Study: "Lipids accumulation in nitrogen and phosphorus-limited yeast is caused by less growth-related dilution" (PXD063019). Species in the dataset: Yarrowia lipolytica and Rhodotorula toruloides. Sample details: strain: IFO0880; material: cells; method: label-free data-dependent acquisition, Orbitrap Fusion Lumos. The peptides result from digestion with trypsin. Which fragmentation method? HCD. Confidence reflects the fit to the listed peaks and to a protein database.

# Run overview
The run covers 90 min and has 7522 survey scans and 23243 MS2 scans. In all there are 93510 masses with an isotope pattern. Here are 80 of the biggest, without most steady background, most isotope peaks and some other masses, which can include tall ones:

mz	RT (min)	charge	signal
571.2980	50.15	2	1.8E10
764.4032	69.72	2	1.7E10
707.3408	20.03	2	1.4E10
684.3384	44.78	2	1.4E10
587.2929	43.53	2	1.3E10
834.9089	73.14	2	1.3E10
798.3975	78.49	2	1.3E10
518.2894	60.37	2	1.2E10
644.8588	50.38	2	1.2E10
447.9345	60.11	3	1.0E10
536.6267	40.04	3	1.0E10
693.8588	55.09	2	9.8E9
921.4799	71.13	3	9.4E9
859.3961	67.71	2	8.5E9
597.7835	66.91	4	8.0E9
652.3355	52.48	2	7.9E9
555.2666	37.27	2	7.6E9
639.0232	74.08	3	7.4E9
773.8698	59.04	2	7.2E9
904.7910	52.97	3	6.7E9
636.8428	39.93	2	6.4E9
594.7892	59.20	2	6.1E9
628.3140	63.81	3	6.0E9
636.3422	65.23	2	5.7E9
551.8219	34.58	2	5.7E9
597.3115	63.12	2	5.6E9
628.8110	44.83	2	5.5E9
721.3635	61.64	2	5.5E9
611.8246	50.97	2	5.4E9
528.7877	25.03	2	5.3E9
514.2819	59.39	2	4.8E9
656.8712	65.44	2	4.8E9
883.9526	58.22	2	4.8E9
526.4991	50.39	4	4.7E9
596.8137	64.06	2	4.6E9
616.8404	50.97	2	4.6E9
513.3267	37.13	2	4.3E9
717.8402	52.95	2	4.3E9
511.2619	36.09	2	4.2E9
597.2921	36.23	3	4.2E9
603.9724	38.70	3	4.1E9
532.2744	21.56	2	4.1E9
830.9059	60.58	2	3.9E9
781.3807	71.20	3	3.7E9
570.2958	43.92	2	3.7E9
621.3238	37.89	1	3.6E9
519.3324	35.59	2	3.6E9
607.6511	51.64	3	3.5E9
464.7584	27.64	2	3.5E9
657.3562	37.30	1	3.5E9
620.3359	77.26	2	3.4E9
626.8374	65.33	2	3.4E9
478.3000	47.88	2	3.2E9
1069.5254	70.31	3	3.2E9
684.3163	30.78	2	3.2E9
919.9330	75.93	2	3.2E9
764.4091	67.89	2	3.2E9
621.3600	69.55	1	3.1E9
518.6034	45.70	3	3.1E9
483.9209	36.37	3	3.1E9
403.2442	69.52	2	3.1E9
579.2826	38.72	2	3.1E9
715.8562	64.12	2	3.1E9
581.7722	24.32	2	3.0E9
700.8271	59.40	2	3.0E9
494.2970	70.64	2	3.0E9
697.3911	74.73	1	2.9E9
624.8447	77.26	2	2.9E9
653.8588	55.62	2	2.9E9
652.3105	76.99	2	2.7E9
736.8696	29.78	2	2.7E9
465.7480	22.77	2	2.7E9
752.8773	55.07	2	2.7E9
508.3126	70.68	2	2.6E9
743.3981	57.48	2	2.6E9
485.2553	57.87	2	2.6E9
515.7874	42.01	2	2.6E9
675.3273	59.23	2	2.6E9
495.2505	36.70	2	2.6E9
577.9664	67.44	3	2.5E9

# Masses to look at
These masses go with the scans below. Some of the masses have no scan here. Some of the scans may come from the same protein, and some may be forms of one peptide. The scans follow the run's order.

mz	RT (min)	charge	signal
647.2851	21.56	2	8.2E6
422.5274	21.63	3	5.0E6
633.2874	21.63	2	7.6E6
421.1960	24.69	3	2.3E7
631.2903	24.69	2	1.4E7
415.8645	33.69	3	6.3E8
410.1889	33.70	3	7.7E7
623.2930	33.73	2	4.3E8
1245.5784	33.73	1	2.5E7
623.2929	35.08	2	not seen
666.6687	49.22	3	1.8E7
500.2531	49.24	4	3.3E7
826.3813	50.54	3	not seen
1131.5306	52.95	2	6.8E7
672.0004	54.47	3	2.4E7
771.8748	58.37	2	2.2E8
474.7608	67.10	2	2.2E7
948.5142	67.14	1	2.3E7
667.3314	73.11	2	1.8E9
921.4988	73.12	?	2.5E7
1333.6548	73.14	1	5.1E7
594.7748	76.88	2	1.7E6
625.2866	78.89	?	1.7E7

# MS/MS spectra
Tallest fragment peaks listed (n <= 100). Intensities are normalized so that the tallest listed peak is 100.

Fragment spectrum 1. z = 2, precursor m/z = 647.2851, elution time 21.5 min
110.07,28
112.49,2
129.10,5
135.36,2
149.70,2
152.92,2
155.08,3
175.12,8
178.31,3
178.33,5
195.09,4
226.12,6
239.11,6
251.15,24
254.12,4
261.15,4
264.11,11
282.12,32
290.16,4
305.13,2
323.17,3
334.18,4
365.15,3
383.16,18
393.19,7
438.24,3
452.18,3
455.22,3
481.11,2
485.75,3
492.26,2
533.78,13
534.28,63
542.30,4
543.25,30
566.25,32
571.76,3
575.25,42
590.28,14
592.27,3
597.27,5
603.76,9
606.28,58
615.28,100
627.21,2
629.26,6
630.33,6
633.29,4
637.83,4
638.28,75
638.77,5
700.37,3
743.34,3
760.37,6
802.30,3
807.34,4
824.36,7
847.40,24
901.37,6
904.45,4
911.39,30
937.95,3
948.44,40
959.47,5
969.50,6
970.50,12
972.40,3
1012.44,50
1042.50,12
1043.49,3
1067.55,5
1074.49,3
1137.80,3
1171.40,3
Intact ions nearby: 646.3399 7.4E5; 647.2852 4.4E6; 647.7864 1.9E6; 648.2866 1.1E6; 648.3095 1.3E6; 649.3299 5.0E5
Labelled peaks: imm(H) (110.07), y1 (175.12), internal GH (195.09), internal HT (239.11), a3 (254.12), b3-H2O (264.11), b3 (282.12), y2-NH3 (305.13), b4-H2O (365.15), b4 (383.16), y3 (393.19), b5-H2O (452.18), y4 (492.26), y5-CH4SO (542.30), y9-CH4SO++ (543.25), y9-H2O++ (566.25), y10-CH4SO++ (571.76), y9++ (575.25), y10++ (603.76), precursor-CH4SO++ (615.28), precursor-H2O++ (638.28), precursor-NH3++ (638.77), b7 (802.30), y6-NH3 (807.34), y6 (824.36), y7-CH4SO (847.40), b8 (901.37), y7 (911.39), y8-CH4SO (948.44), b9 (972.40), y8 (1012.44)
Possible identities:
1. SGHTSW[Dioxidation]NVAM[Oxidation]R (confidence 65%)

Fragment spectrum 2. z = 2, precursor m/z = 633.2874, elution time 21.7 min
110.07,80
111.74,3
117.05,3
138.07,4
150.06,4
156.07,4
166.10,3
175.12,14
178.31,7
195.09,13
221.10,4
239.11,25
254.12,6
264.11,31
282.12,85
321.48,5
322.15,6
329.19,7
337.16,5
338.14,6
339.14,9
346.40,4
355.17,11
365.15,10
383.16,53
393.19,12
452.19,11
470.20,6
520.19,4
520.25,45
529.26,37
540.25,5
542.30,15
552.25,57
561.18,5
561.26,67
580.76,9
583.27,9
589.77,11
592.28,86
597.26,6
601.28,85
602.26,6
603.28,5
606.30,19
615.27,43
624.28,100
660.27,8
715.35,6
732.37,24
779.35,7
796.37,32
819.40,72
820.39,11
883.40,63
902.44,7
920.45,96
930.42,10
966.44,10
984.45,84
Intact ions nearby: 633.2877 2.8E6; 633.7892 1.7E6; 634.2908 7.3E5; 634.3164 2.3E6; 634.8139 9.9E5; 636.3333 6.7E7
Labelled peaks: imm(H) (110.07), y1 (175.12), internal GH (195.09), internal HT-H2O (221.10), internal HT (239.11), a3 (254.12), b3-H2O (264.11), b3 (282.12), y2 (322.15), y3-CH4SO (329.19), a4 (355.17), b4-H2O (365.15), b4 (383.16), y3 (393.19), b5-H2O (452.19), b5 (470.20), y9-CH4SO++ (529.26), y5-CH4SO (542.30), y9-H2O++ (552.25), y9++ (561.26), y10-H2O++ (580.76), y10++ (589.77), precursor-CH4SO++ (601.28), y5 (606.30), precursor-H2O++ (624.28), b6 (660.27), y6-CH4SO (732.37), y6-NH3 (779.35), y6 (796.37), y7-CH4SO (819.40), y7 (883.40), y8-CH4SO (920.45), y8-H2O (966.44), y8 (984.45)
Possible identities:
1. SGHTSW[Trp->Kynurenin]NVAM[Oxidation]R (confidence 90%)

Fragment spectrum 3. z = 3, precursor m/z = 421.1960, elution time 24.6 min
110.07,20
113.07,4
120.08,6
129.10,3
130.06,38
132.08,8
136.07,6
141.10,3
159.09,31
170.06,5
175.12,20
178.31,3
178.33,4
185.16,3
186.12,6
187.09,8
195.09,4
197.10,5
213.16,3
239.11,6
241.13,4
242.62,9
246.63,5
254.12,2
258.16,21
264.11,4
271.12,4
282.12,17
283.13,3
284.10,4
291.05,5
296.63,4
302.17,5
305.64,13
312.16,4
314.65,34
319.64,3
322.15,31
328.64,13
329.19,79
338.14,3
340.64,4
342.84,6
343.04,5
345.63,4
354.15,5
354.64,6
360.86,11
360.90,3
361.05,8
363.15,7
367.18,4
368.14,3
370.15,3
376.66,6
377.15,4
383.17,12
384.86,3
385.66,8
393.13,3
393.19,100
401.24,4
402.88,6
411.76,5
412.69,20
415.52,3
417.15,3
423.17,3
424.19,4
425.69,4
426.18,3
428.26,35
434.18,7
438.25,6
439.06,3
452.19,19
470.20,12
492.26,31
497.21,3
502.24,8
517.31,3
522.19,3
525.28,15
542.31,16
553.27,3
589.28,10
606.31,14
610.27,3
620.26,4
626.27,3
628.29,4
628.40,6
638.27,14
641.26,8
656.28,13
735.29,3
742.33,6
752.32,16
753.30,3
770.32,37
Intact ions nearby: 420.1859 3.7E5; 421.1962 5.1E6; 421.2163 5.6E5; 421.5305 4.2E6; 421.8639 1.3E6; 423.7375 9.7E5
Compared with scan 2, the neutral mass is about 3.99 Da lighter. The peaks in common include that scan's b3, b4, b5, y1, y2, y3 and y5. Moved by the same mass: that scan's b6 to 656.28.
Labelled peaks: imm(H) (110.07), imm(W) (159.09), y1 (175.12), internal GH (195.09), y3++ (197.10), internal HT (239.11), y4++ (246.63), a3 (254.12), y2-CH4SO (258.16), b3-H2O (264.11), b3 (282.12), b6-H2O++ (319.64), y2 (322.15), b6++ (328.64), y3-CH4SO (329.19), b7-H2O++ (376.66), b7-NH3++ (377.15), b4 (383.17), b7++ (385.66), y3 (393.19), precursor-NH3+++ (415.52), y4-CH4SO (428.26), b5-H2O (452.19), b5 (470.20), y4 (492.26), y5-CH4SO (542.31), y5-NH3 (589.28), y5 (606.31), b6-H2O (638.27), b6 (656.28), a7 (742.33), b7-H2O (752.32), b7-NH3 (753.30), b7 (770.32)
Possible identities:
1. SGHTSWNVAM[Oxidation]R (confidence 99%)

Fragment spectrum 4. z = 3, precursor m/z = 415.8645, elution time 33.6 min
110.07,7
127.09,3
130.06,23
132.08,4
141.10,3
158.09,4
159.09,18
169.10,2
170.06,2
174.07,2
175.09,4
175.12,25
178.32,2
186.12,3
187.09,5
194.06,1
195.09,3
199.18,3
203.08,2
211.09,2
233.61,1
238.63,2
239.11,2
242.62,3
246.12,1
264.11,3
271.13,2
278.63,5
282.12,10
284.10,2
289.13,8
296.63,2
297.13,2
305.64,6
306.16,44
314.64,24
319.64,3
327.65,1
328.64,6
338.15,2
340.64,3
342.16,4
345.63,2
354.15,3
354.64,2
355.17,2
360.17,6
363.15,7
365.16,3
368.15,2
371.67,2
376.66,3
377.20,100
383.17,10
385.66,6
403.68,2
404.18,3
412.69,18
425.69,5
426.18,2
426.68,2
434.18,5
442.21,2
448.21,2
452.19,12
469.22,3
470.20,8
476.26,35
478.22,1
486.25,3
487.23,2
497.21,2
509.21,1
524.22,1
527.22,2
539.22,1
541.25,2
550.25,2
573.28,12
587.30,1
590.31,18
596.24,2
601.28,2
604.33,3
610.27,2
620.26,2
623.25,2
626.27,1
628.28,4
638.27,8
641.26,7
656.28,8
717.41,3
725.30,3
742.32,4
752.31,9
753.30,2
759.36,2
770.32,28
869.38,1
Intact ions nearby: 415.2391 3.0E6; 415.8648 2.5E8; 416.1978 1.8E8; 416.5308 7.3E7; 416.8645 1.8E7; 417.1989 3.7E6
Relative to scan 3, the neutral mass is about 15.99 Da lighter. The peaks in common include that scan's b3, b4, b5, b6, b6++, b7, b7++ and y1. Shifted by that mass, divided by the ion's charge: scan 3's y2 to 306.16, y3 to 377.20, y4 to 476.26, y4++ to 238.63, y5 to 590.31.
Labelled peaks: imm(H) (110.07), y1-NH3 (158.09), imm(W) (159.09), internal AM-CO (175.09), y1 (175.12), internal GH (195.09), internal AM (203.08), y4++ (238.63), internal HT (239.11), b3-H2O (264.11), b3 (282.12), y2-NH3 (289.13), y2 (306.16), b6-H2O++ (319.64), b6++ (328.64), a4 (355.17), y3-NH3 (360.17), b4-H2O (365.16), b7-H2O++ (376.66), y3 (377.20), b4 (383.17), b7++ (385.66), b8-NH3++ (426.68), a5 (442.21), b5-H2O (452.19), b5 (470.20), y4 (476.26), internal SWNV (487.23), y5-NH3 (573.28), y5 (590.31), a6 (628.28), b6-H2O (638.27), b6 (656.28), a7 (742.32), b7-H2O (752.31), b7-NH3 (753.30), y6-NH3 (759.36), b7 (770.32), b8 (869.38)
Possible identities:
1. SGHTSWNVAMR (confidence 99%)

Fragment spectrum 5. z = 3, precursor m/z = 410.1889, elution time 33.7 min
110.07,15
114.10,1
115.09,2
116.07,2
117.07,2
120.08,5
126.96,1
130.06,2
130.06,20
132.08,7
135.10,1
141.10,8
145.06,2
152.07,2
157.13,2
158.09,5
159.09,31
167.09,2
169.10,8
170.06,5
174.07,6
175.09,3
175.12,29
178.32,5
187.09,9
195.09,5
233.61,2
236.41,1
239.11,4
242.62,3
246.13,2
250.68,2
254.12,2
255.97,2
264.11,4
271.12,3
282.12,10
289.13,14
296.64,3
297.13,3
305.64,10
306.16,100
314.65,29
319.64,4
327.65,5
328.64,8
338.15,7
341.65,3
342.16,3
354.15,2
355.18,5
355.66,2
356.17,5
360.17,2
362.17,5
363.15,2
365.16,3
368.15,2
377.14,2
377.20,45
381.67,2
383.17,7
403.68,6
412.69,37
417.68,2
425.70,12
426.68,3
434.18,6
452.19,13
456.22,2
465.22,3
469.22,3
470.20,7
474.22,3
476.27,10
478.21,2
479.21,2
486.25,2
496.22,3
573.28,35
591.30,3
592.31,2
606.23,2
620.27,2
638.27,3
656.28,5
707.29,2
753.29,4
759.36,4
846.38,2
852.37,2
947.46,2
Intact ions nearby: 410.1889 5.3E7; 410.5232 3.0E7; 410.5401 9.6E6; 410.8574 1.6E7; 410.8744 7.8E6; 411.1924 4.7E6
Relative to scan 4, this peptide measures about 17.03 Da lighter. The peaks in common include scan 4's b4, b5, b6, b6++, y1, y2, y3 and y4. Shifted by that mass, divided by the ion's charge: that scan's b7 to 753.29, b7++ to 377.14, b8 to 852.37, y5 to 573.28.
Labelled peaks: imm(H) (110.07), a2 (117.07), b2 (145.06), y1-NH3 (158.09), imm(W) (159.09), internal GH-CO (167.09), y1 (175.12), internal GH (195.09), internal HT (239.11), a3 (254.12), b3-H2O (264.11), b3 (282.12), y2-NH3 (289.13), y2 (306.16), b6-H2O++ (319.64), b6++ (328.64), y3-NH3 (360.17), y9+++ (362.17), b4-H2O (365.16), b7-H2O++ (368.15), b7++ (377.14), y3 (377.20), b4 (383.17), b8-H2O++ (417.68), b8++ (426.68), b5-H2O (452.19), y8-H2O++ (465.22), b5 (470.20), y8++ (474.22), y4 (476.27), y5 (573.28), b6-H2O (638.27), b6 (656.28), b7 (753.29), y6 (759.36), y7 (846.38), b8 (852.37), y8 (947.46)
Possible identities:
1. SGHTSWN[Ammonia-loss]VAMR (confidence 90%)

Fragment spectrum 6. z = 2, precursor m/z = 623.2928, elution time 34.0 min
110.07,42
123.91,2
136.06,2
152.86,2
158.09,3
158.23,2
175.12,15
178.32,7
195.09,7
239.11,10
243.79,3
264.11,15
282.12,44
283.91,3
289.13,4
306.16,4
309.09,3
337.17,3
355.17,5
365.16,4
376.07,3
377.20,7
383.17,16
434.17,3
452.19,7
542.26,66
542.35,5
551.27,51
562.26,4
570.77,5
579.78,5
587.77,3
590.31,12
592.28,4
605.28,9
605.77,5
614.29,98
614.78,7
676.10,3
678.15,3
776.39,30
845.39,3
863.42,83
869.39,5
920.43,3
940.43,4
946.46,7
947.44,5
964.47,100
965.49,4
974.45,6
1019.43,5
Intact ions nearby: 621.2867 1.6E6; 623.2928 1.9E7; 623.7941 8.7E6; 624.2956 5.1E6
Same neutral mass as scan 4, at another charge and at about the same time. Recurring here: that scan's b3, b4, b8, y1, y2, y3 and y5.
Labelled peaks: imm(H) (110.07), y1-NH3 (158.09), y1 (175.12), internal GH (195.09), internal HT (239.11), b3-H2O (264.11), b3 (282.12), y2-NH3 (289.13), y2 (306.16), a4 (355.17), b4-H2O (365.16), y3 (377.20), b4 (383.17), b5-H2O (452.19), y9-H2O++ (542.26), y9++ (551.27), y10-H2O++ (570.77), y5 (590.31), precursor-H2O++ (614.29), precursor-NH3++ (614.78), y6 (776.39), y7 (863.42), b8 (869.39), b9 (940.43), y8-H2O (946.46), y8-NH3 (947.44), y8 (964.47)
Possible identities:
1. SGHTSWNVAMR (confidence 99%)

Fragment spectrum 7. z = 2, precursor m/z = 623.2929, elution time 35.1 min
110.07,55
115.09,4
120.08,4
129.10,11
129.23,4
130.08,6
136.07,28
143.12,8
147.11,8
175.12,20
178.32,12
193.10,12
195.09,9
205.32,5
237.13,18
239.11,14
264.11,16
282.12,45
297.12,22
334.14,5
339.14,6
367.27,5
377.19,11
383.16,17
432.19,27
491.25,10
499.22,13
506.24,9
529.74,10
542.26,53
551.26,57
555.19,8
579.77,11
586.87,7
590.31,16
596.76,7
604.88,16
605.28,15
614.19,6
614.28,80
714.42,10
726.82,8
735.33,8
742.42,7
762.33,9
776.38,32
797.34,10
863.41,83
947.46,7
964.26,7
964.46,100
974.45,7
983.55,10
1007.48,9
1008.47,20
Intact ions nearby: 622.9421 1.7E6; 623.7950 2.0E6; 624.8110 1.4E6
Same precursor as scan 6. Shared peaks include scan 6's b4, y1, y3, y5, y6, y7, y8 and y9++.
Labelled peaks: imm(H) (110.07), y1 (175.12), internal GH (195.09), internal HT (239.11), b3-H2O (264.11), b3 (282.12), y3 (377.19), b4 (383.16), y9-H2O++ (542.26), y9++ (551.26), y10++ (579.77), y5 (590.31), precursor-H2O++ (614.28), y6 (776.38), y7 (863.41), y8 (964.46)
Possible identities:
1. SGHTSWNVAMR (confidence 99%)

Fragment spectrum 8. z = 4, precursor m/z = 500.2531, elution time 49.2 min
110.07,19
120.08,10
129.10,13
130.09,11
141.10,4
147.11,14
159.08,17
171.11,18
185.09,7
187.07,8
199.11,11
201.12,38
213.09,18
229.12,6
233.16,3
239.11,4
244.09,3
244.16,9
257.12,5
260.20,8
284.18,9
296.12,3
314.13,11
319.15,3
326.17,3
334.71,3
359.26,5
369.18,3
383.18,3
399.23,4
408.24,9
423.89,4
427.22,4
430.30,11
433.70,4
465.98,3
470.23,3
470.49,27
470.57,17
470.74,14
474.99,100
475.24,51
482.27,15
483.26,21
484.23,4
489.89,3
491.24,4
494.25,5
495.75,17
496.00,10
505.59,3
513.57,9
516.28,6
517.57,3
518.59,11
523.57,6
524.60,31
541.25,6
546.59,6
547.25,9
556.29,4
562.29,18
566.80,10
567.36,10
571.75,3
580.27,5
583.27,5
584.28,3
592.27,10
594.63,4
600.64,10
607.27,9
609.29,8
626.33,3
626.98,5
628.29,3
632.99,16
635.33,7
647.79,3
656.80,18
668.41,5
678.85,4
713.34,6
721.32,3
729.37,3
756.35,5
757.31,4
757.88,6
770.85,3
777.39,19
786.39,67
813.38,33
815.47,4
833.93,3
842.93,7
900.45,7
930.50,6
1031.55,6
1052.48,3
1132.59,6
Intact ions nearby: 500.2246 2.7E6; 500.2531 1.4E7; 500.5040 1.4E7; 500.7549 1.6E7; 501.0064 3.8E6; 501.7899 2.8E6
Labelled peaks: imm(H) (110.07), imm(F) (120.08), y1-H2O (129.10), y1-NH3 (130.09), y1 (147.11), internal GT (159.08), a2 (171.11), internal PD-CO (185.09), b2 (199.11), internal DL-CO (201.12), internal PD (213.09), internal DL (229.12), internal HT (239.11), y2 (260.20), y5++ (284.18), b3-H2O (296.12), b3 (314.13), internal PDL (326.17), y6++ (334.71), y3 (359.26), y7++ (408.24), y11+++ (423.89), b4 (427.22), y4 (430.30), b9++ (433.70), y18++++ (474.99), y18++++ iso1 (475.24), precursor-H2O++++ (495.75), precursor-NH3++++ (496.00), y14+++ (505.59), y9++ (516.28), b15+++ (523.57), y15+++ (524.60), b16+++ (547.25), y16+++ (562.29), y10++ (566.80), y5 (567.36), b17+++ (580.27), b12++ (592.27), y17+++ (600.64), y11-H2O++ (626.33), y18+++ (632.99), y11++ (635.33), y6 (668.41), y12++ (678.85), y13++ (729.37), y14++ (757.88), y15-H2O++ (777.39), y15++ (786.39), y7 (815.47), y16-H2O++ (833.93), y16++ (842.93), y17++ (900.45), y8 (930.50), y9 (1031.55), y10 (1132.59)
Possible identities:
1. TPDLGGTSHTTDFTHAVIK (confidence 99%)

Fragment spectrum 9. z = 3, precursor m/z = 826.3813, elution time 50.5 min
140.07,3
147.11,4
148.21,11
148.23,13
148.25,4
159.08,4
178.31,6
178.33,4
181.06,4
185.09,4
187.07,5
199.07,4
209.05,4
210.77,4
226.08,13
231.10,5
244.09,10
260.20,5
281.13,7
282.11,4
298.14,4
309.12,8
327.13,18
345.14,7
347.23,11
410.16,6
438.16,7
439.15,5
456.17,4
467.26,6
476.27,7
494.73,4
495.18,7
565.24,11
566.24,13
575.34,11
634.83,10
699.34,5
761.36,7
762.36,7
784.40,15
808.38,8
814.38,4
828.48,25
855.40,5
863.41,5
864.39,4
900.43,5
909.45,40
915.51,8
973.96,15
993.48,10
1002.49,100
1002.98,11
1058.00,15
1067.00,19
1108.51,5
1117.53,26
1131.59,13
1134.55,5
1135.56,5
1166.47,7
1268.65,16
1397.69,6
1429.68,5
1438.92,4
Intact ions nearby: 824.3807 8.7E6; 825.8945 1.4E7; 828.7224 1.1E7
Labelled peaks: y1 (147.11), internal EG-CO (159.08), internal SP (185.09), internal EG (187.07), b2-H2O (226.08), internal TE (231.10), b2 (244.09), y2 (260.20), b3-H2O (327.13), b3 (345.14), y3 (347.23), b4-H2O (456.17), y4 (476.27), y5 (575.34), y12++ (634.83), y13++ (699.34), y15++ (784.40), y8 (828.48), y17-H2O++ (900.43), y17++ (909.45), y9 (915.51), y18++ (973.96), y19-H2O++ (993.48), y19++ (1002.49), y20-H2O++ (1058.00), y20++ (1067.00), y21-H2O++ (1108.51), y21++ (1117.53), y11 (1131.59), y12 (1268.65), y13 (1397.69)
Possible identities:
1. ENTEGEYSGLEHQ[Deamidated]SSPGVVESLK (confidence 98%)

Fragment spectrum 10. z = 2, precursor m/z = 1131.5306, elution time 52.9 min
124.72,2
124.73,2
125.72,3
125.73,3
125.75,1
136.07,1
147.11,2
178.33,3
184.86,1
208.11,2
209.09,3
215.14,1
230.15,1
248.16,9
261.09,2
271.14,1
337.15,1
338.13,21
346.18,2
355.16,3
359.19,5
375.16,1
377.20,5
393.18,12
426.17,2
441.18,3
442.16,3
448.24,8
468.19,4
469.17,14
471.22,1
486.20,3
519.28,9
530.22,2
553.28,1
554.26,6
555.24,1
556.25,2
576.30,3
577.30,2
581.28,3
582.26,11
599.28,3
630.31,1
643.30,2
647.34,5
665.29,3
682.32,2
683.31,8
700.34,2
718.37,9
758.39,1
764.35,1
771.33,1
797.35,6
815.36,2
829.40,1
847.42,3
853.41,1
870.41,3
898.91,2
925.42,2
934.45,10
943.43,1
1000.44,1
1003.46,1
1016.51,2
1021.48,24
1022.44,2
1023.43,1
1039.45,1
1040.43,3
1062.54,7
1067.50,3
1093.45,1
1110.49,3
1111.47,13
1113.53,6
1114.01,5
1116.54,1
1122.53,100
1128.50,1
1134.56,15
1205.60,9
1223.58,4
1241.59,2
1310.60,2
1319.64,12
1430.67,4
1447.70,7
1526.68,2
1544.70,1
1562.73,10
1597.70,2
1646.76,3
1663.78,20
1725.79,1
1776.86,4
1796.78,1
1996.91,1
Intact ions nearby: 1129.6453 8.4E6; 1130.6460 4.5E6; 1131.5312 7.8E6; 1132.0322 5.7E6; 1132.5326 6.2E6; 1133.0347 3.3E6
Labelled peaks: y1 (147.11), b2-H2O (208.11), b2-NH3 (209.09), internal IT (215.14), y2-H2O (230.15), y2 (248.16), internal EM (261.09), internal AQA (271.14), b3-H2O (337.15), b3-NH3 (338.13), internal MIT (346.18), b3 (355.16), y3-H2O (359.19), y3 (377.20), y4 (448.24), b4-H2O (468.19), b4-NH3 (469.17), internal PEMI (471.22), b4 (486.20), y5 (519.28), b5-H2O (581.28), b5-NH3 (582.26), b5 (599.28), y6-NH3 (630.31), y6 (647.34), b6-H2O (682.32), b6-NH3 (683.31), b6 (700.34), y7 (718.37), b7-H2O (797.35), b7 (815.36), y8-H2O (829.40), y8 (847.42), b8-H2O (925.42), y9 (934.45), y10 (1021.48), b9-H2O (1039.45), b9-NH3 (1040.43), y20++ (1067.50), b10-H2O (1110.49), b10-NH3 (1111.47), precursor-H2O++ (1122.53), b10 (1128.50), y11 (1134.56), y12 (1205.60), b11-H2O (1223.58), b11 (1241.59), b12-H2O (1310.60), y13 (1319.64), y14-NH3 (1430.67), y14 (1447.70), b14-H2O (1526.68), b14 (1544.70), y15 (1562.73), y16-NH3 (1646.76), y16 (1663.78), b16-H2O (1725.79), y17 (1776.86)
Possible identities:
1. QPEMITDQNALSSEAQAAETK (confidence 99%)

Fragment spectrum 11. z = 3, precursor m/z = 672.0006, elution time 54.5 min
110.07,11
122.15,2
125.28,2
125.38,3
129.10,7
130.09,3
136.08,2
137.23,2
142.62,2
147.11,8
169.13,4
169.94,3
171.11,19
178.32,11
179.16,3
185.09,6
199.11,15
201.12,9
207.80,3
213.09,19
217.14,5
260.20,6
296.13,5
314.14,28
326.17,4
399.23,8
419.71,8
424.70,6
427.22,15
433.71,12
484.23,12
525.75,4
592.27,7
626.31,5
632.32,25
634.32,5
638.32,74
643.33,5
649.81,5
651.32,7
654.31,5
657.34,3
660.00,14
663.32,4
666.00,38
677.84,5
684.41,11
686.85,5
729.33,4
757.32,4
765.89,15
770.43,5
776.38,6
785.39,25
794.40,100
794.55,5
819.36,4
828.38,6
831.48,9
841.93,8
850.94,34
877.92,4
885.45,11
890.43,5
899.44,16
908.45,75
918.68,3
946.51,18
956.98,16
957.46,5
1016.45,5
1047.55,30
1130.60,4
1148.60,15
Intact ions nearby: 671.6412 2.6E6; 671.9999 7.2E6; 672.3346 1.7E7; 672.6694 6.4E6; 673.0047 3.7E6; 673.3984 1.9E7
Relative to scan 8, the neutral mass is about 16.00 Da heavier. Shared peaks include that scan's b2, b3, b4, b9++, b12++, y1 and y2. Shifted by that mass: scan 8's y6 to 684.41, y7 to 831.48, y8 to 946.51, y9 to 1047.55, y10 to 1148.60.
Labelled peaks: imm(H) (110.07), y1-H2O (129.10), y1-NH3 (130.09), y1 (147.11), a2 (171.11), internal PD-CO (185.09), b2 (199.11), internal PD (213.09), y2 (260.20), b3-H2O (296.13), b3 (314.14), internal PDL (326.17), a4 (399.23), b9-H2O++ (424.70), b4 (427.22), b9++ (433.71), b10++ (484.23), b11-H2O++ (525.75), b12++ (592.27), y18+++ (638.32), y11++ (643.33), precursor-H2O+++ (666.00), y12-H2O++ (677.84), y6 (684.41), y12++ (686.85), y14++ (765.89), y15-H2O++ (785.39), y15++ (794.40), b16-H2O++ (819.36), b16++ (828.38), y7 (831.48), y16-H2O++ (841.93), y16++ (850.94), b17++ (877.92), y17-H2O++ (899.44), y17++ (908.45), y8 (946.51), y18++ (956.98), y9 (1047.55), y10-H2O (1130.60), y10 (1148.60)
Possible identities:
1. TPDLGGTSHTTDFTH[Oxidation]AVIK (confidence 70%)

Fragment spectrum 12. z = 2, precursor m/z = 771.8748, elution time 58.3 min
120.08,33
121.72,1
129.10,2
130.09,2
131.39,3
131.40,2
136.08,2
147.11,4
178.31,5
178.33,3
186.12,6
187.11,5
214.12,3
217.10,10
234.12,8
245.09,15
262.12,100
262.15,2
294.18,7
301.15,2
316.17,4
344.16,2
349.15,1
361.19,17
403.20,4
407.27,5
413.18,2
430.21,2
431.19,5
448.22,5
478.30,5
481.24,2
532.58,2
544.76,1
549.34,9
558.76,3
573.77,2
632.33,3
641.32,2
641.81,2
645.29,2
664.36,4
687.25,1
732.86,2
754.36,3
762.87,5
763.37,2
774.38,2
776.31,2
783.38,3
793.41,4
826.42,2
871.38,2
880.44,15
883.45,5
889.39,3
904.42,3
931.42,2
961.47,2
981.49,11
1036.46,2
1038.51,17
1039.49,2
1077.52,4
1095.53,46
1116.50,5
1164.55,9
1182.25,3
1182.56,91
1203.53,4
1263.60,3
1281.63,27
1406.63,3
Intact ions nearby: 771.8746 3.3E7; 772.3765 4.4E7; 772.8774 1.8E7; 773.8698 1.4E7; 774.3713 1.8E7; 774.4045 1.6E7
Labelled peaks: imm(F) (120.08), y1-H2O (129.10), y1-NH3 (130.09), y1 (147.11), internal NV-CO (186.12), internal VS (187.11), internal NV (214.12), a2 (234.12), b2-NH3 (245.09), b2 (262.12), y2 (294.18), internal NVS (301.15), b3-NH3 (344.16), b3 (361.19), y3 (407.27), b4-H2O (430.21), b4-NH3 (431.19), b4 (448.22), y4 (478.30), y5 (549.34), y13++ (641.32), b7-H2O (645.29), y6 (664.36), precursor-H2O++ (762.87), precursor-NH3++ (763.37), y7 (793.41), y8 (880.44), y9 (981.49), y10 (1038.51), y11-H2O (1077.52), y11 (1095.53), y12-H2O (1164.55), y12 (1182.56), y13 (1281.63)
Possible identities:
1. FNVSGGTSEDAALFK (confidence 99%)

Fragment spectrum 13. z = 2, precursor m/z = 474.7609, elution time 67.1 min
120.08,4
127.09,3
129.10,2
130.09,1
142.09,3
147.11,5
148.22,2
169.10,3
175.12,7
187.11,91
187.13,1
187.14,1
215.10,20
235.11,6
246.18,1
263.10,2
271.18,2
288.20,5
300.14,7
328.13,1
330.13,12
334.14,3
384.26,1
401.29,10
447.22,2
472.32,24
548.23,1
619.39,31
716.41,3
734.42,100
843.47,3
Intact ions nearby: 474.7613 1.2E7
Labelled peaks: imm(F) (120.08), y1 (175.12), a2 (187.11), b2 (215.10), internal DF-CO (235.11), internal DF (263.10), y2-NH3 (271.18), y2 (288.20), b3 (330.13), internal DFA (334.14), y3-NH3 (384.26), y3 (401.29), internal DFAI (447.22), y4 (472.32), b5 (548.23), y5 (619.39), y6-H2O (716.41), y6 (734.42)
Possible identities:
1. DVDFAIIR (confidence 99%)

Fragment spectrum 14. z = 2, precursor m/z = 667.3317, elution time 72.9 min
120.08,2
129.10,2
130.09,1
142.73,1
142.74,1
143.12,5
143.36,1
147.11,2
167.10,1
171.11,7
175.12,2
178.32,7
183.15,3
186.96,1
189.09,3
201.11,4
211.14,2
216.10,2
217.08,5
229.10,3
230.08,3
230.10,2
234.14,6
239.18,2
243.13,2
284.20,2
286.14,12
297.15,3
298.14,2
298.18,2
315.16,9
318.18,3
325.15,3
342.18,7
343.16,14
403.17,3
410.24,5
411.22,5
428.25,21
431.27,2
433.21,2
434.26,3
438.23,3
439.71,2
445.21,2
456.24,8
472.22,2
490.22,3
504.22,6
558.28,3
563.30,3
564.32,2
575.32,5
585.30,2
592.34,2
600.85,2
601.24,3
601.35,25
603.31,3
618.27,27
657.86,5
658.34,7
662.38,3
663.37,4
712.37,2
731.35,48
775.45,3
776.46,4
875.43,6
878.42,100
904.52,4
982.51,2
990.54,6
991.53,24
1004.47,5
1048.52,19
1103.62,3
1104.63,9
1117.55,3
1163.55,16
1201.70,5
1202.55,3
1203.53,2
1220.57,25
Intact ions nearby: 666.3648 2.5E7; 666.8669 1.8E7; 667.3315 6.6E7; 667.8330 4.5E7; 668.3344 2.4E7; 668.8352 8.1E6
Labelled peaks: imm(F) (120.08), a2 (143.12), b2 (171.11), y1 (175.12), internal NT (216.10), internal GDG (230.08), b3 (286.14), a4 (315.16), internal GLF (318.18), b4-H2O (325.15), b4 (343.16), y2 (403.17), a5 (428.25), internal DGLF (433.21), b5-H2O (438.23), y6++ (439.71), b5 (456.24), y3 (504.22), a6 (575.32), b6-H2O (585.30), y4-NH3 (601.24), b6 (603.31), y4 (618.27), y5 (731.35), y6 (878.42), y8 (1048.52), y9 (1163.55), y10 (1220.57)
Possible identities:
1. LGDGLFLNTC[Nethylmaleimide]R (confidence 99%)
Looks chimeric with: MPLSQLVETVSK [z=2] - y1 (147.11), b2 (229.10), y2 (234.14), b3 (342.18), y4 (434.26), y5 (563.30), y6 (662.38), y7 (775.45), y9 (990.54)

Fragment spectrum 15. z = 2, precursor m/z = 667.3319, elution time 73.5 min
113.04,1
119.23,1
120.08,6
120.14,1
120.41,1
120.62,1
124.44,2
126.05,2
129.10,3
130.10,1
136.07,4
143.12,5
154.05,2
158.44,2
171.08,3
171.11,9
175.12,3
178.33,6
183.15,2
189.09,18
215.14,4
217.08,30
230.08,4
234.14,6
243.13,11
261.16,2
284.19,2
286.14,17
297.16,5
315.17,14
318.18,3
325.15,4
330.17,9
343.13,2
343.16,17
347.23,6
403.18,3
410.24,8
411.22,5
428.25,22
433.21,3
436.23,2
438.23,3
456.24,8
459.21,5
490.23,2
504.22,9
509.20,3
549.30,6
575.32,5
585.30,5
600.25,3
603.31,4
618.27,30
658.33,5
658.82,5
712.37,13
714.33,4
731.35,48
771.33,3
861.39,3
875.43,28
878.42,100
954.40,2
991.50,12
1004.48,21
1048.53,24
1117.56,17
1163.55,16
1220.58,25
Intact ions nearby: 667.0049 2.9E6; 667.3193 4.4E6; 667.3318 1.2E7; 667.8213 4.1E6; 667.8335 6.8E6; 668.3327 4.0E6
The same precursor as scan 14. The peaks in common include scan 14's y2, y3, y4, y5, y6, y8, y9 and y10.
Labelled peaks: imm(F) (120.08), a2 (143.12), b2 (171.11), y1 (175.12), internal GDG (230.08), internal LF (261.16), b3 (286.14), a4 (315.17), internal GLF (318.18), b4-H2O (325.15), b4 (343.16), y2 (403.18), a5 (428.25), internal DGLF (433.21), b5-H2O (438.23), b5 (456.24), y3 (504.22), a6 (575.32), b6-H2O (585.30), y4-H2O (600.25), b6 (603.31), y4 (618.27), precursor-H2O++ (658.33), precursor-NH3++ (658.82), y5-NH3 (714.33), y5 (731.35), y6-NH3 (861.39), y6 (878.42), y7 (991.50), y8 (1048.53), y9 (1163.55), y10 (1220.58)
Possible identities:
1. LGDGLFLNTC[Nethylmaleimide]R (confidence 99%)

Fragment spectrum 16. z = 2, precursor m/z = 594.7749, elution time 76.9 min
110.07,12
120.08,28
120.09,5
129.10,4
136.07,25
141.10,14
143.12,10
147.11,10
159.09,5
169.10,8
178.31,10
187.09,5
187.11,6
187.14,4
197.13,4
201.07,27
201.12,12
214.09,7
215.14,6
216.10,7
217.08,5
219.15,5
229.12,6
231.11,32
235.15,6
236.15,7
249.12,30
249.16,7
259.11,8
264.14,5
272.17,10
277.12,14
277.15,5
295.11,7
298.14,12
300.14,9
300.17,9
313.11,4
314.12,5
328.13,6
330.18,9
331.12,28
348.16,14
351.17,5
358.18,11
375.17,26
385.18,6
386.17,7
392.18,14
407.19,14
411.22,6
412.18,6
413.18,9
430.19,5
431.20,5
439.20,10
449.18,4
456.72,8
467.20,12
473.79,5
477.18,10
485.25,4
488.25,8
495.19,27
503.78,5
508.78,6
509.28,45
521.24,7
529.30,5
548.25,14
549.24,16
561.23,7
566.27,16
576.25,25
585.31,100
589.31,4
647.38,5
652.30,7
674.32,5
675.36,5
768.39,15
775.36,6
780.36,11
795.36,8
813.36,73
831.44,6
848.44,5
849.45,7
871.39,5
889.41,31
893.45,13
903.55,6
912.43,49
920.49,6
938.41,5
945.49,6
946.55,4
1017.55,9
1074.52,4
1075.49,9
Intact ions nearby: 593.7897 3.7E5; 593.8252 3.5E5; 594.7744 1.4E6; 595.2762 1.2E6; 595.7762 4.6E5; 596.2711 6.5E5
Labelled peaks: imm(F) (120.08), y1-H2O (129.10), y1 (147.11), a2 (249.12), b2-H2O (259.11), b2 (277.12), b3-H2O (358.18), y2 (375.17), y5++ (407.19), internal C[Nethylmaleimide]PL (439.20), y6++ (456.72), y3 (488.25), y4 (585.31), y5 (813.36), y6 (912.43)
Possible identities:
1. EFVC[Nethylmaleimide]PLC[Nethylmaleimide]K (confidence 99%)

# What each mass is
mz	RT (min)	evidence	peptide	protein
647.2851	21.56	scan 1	SGHTSW[Dioxidation]NVAM[Oxidation]R (uncertain)	Isocitrate dehydrogenase [NAD] subunit 1, mitochondrial (A0A511KF91), if the peptide is right
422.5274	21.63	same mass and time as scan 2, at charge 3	SGHTSW[Trp->Kynurenin]NVAM[Oxidation]R	Isocitrate dehydrogenase [NAD] subunit 1, mitochondrial (A0A511KF91)
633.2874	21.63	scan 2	SGHTSW[Trp->Kynurenin]NVAM[Oxidation]R	Isocitrate dehydrogenase [NAD] subunit 1, mitochondrial (A0A511KF91)
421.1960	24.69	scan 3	SGHTSWNVAM[Oxidation]R	Isocitrate dehydrogenase [NAD] subunit 1, mitochondrial (A0A511KF91)
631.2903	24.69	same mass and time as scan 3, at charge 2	SGHTSWNVAM[Oxidation]R	Isocitrate dehydrogenase [NAD] subunit 1, mitochondrial (A0A511KF91)
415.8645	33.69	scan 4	SGHTSWNVAMR	Isocitrate dehydrogenase [NAD] subunit 1, mitochondrial (A0A511KF91)
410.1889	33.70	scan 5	SGHTSWN[Ammonia-loss]VAMR	Isocitrate dehydrogenase [NAD] subunit 1, mitochondrial (A0A511KF91)
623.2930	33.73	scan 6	SGHTSWNVAMR	Isocitrate dehydrogenase [NAD] subunit 1, mitochondrial (A0A511KF91)
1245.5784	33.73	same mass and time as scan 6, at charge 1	SGHTSWNVAMR	Isocitrate dehydrogenase [NAD] subunit 1, mitochondrial (A0A511KF91)
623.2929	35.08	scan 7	SGHTSWNVAMR	Isocitrate dehydrogenase [NAD] subunit 1, mitochondrial (A0A511KF91)
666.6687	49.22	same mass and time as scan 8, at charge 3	TPDLGGTSHTTDFTHAVIK	Isocitrate dehydrogenase [NAD] subunit 1, mitochondrial (A0A511KF91)
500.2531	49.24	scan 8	TPDLGGTSHTTDFTHAVIK	Isocitrate dehydrogenase [NAD] subunit 1, mitochondrial (A0A511KF91)
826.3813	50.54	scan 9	ENTEGEYSGLEHQ[Deamidated]SSPGVVESLK	Isocitrate dehydrogenase [NAD] subunit 1, mitochondrial (A0A511KF91)
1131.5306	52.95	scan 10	QPEMITDQNALSSEAQAAETK	E3 ubiquitin-protein ligase (A0A0K3CEZ9)
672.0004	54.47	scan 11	TPDLGGTSHTTDFTH[Oxidation]AVIK (uncertain)	Isocitrate dehydrogenase [NAD] subunit 1, mitochondrial (A0A511KF91), if the peptide is right
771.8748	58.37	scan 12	FNVSGGTSEDAALFK	Isocitrate dehydrogenase [NAD] subunit 1, mitochondrial (A0A511KF91)
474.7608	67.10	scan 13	DVDFAIIR	Isocitrate dehydrogenase [NAD] subunit 1, mitochondrial (A0A511KF91)
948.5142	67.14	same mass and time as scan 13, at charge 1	DVDFAIIR	Isocitrate dehydrogenase [NAD] subunit 1, mitochondrial (A0A511KF91)
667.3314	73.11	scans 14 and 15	LGDGLFLNTC[Nethylmaleimide]R	Isocitrate dehydrogenase [NAD] subunit 1, mitochondrial (A0A511KF91)
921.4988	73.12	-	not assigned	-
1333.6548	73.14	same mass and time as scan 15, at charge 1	LGDGLFLNTC[Nethylmaleimide]R	Isocitrate dehydrogenase [NAD] subunit 1, mitochondrial (A0A511KF91)
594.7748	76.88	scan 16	EFVC[Nethylmaleimide]PLC[Nethylmaleimide]K	E3 ubiquitin-protein ligase (A0A0K3CEZ9)
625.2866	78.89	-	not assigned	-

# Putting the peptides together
- Scans 2, 3, 4, 5, 6, 7, 8, 9, 12, 13, 14 and 15: 6 peptides of Isocitrate dehydrogenase [NAD] subunit 1, mitochondrial (Rt10032_c07g3058, A0A511KF91). These scans cover residues 75-89, 113-123, 147-177, 214-224 and 352-370 of its 1662 residues. Scans 1 and 11 may belong here too.
- Scans 10 and 16: 2 peptides of E3 ubiquitin-protein ligase (FGENESH: predicted gene_6.311, A0A0K3CEZ9). These scans cover residues 1239-1259 and 1446-1453 of its 2024 residues.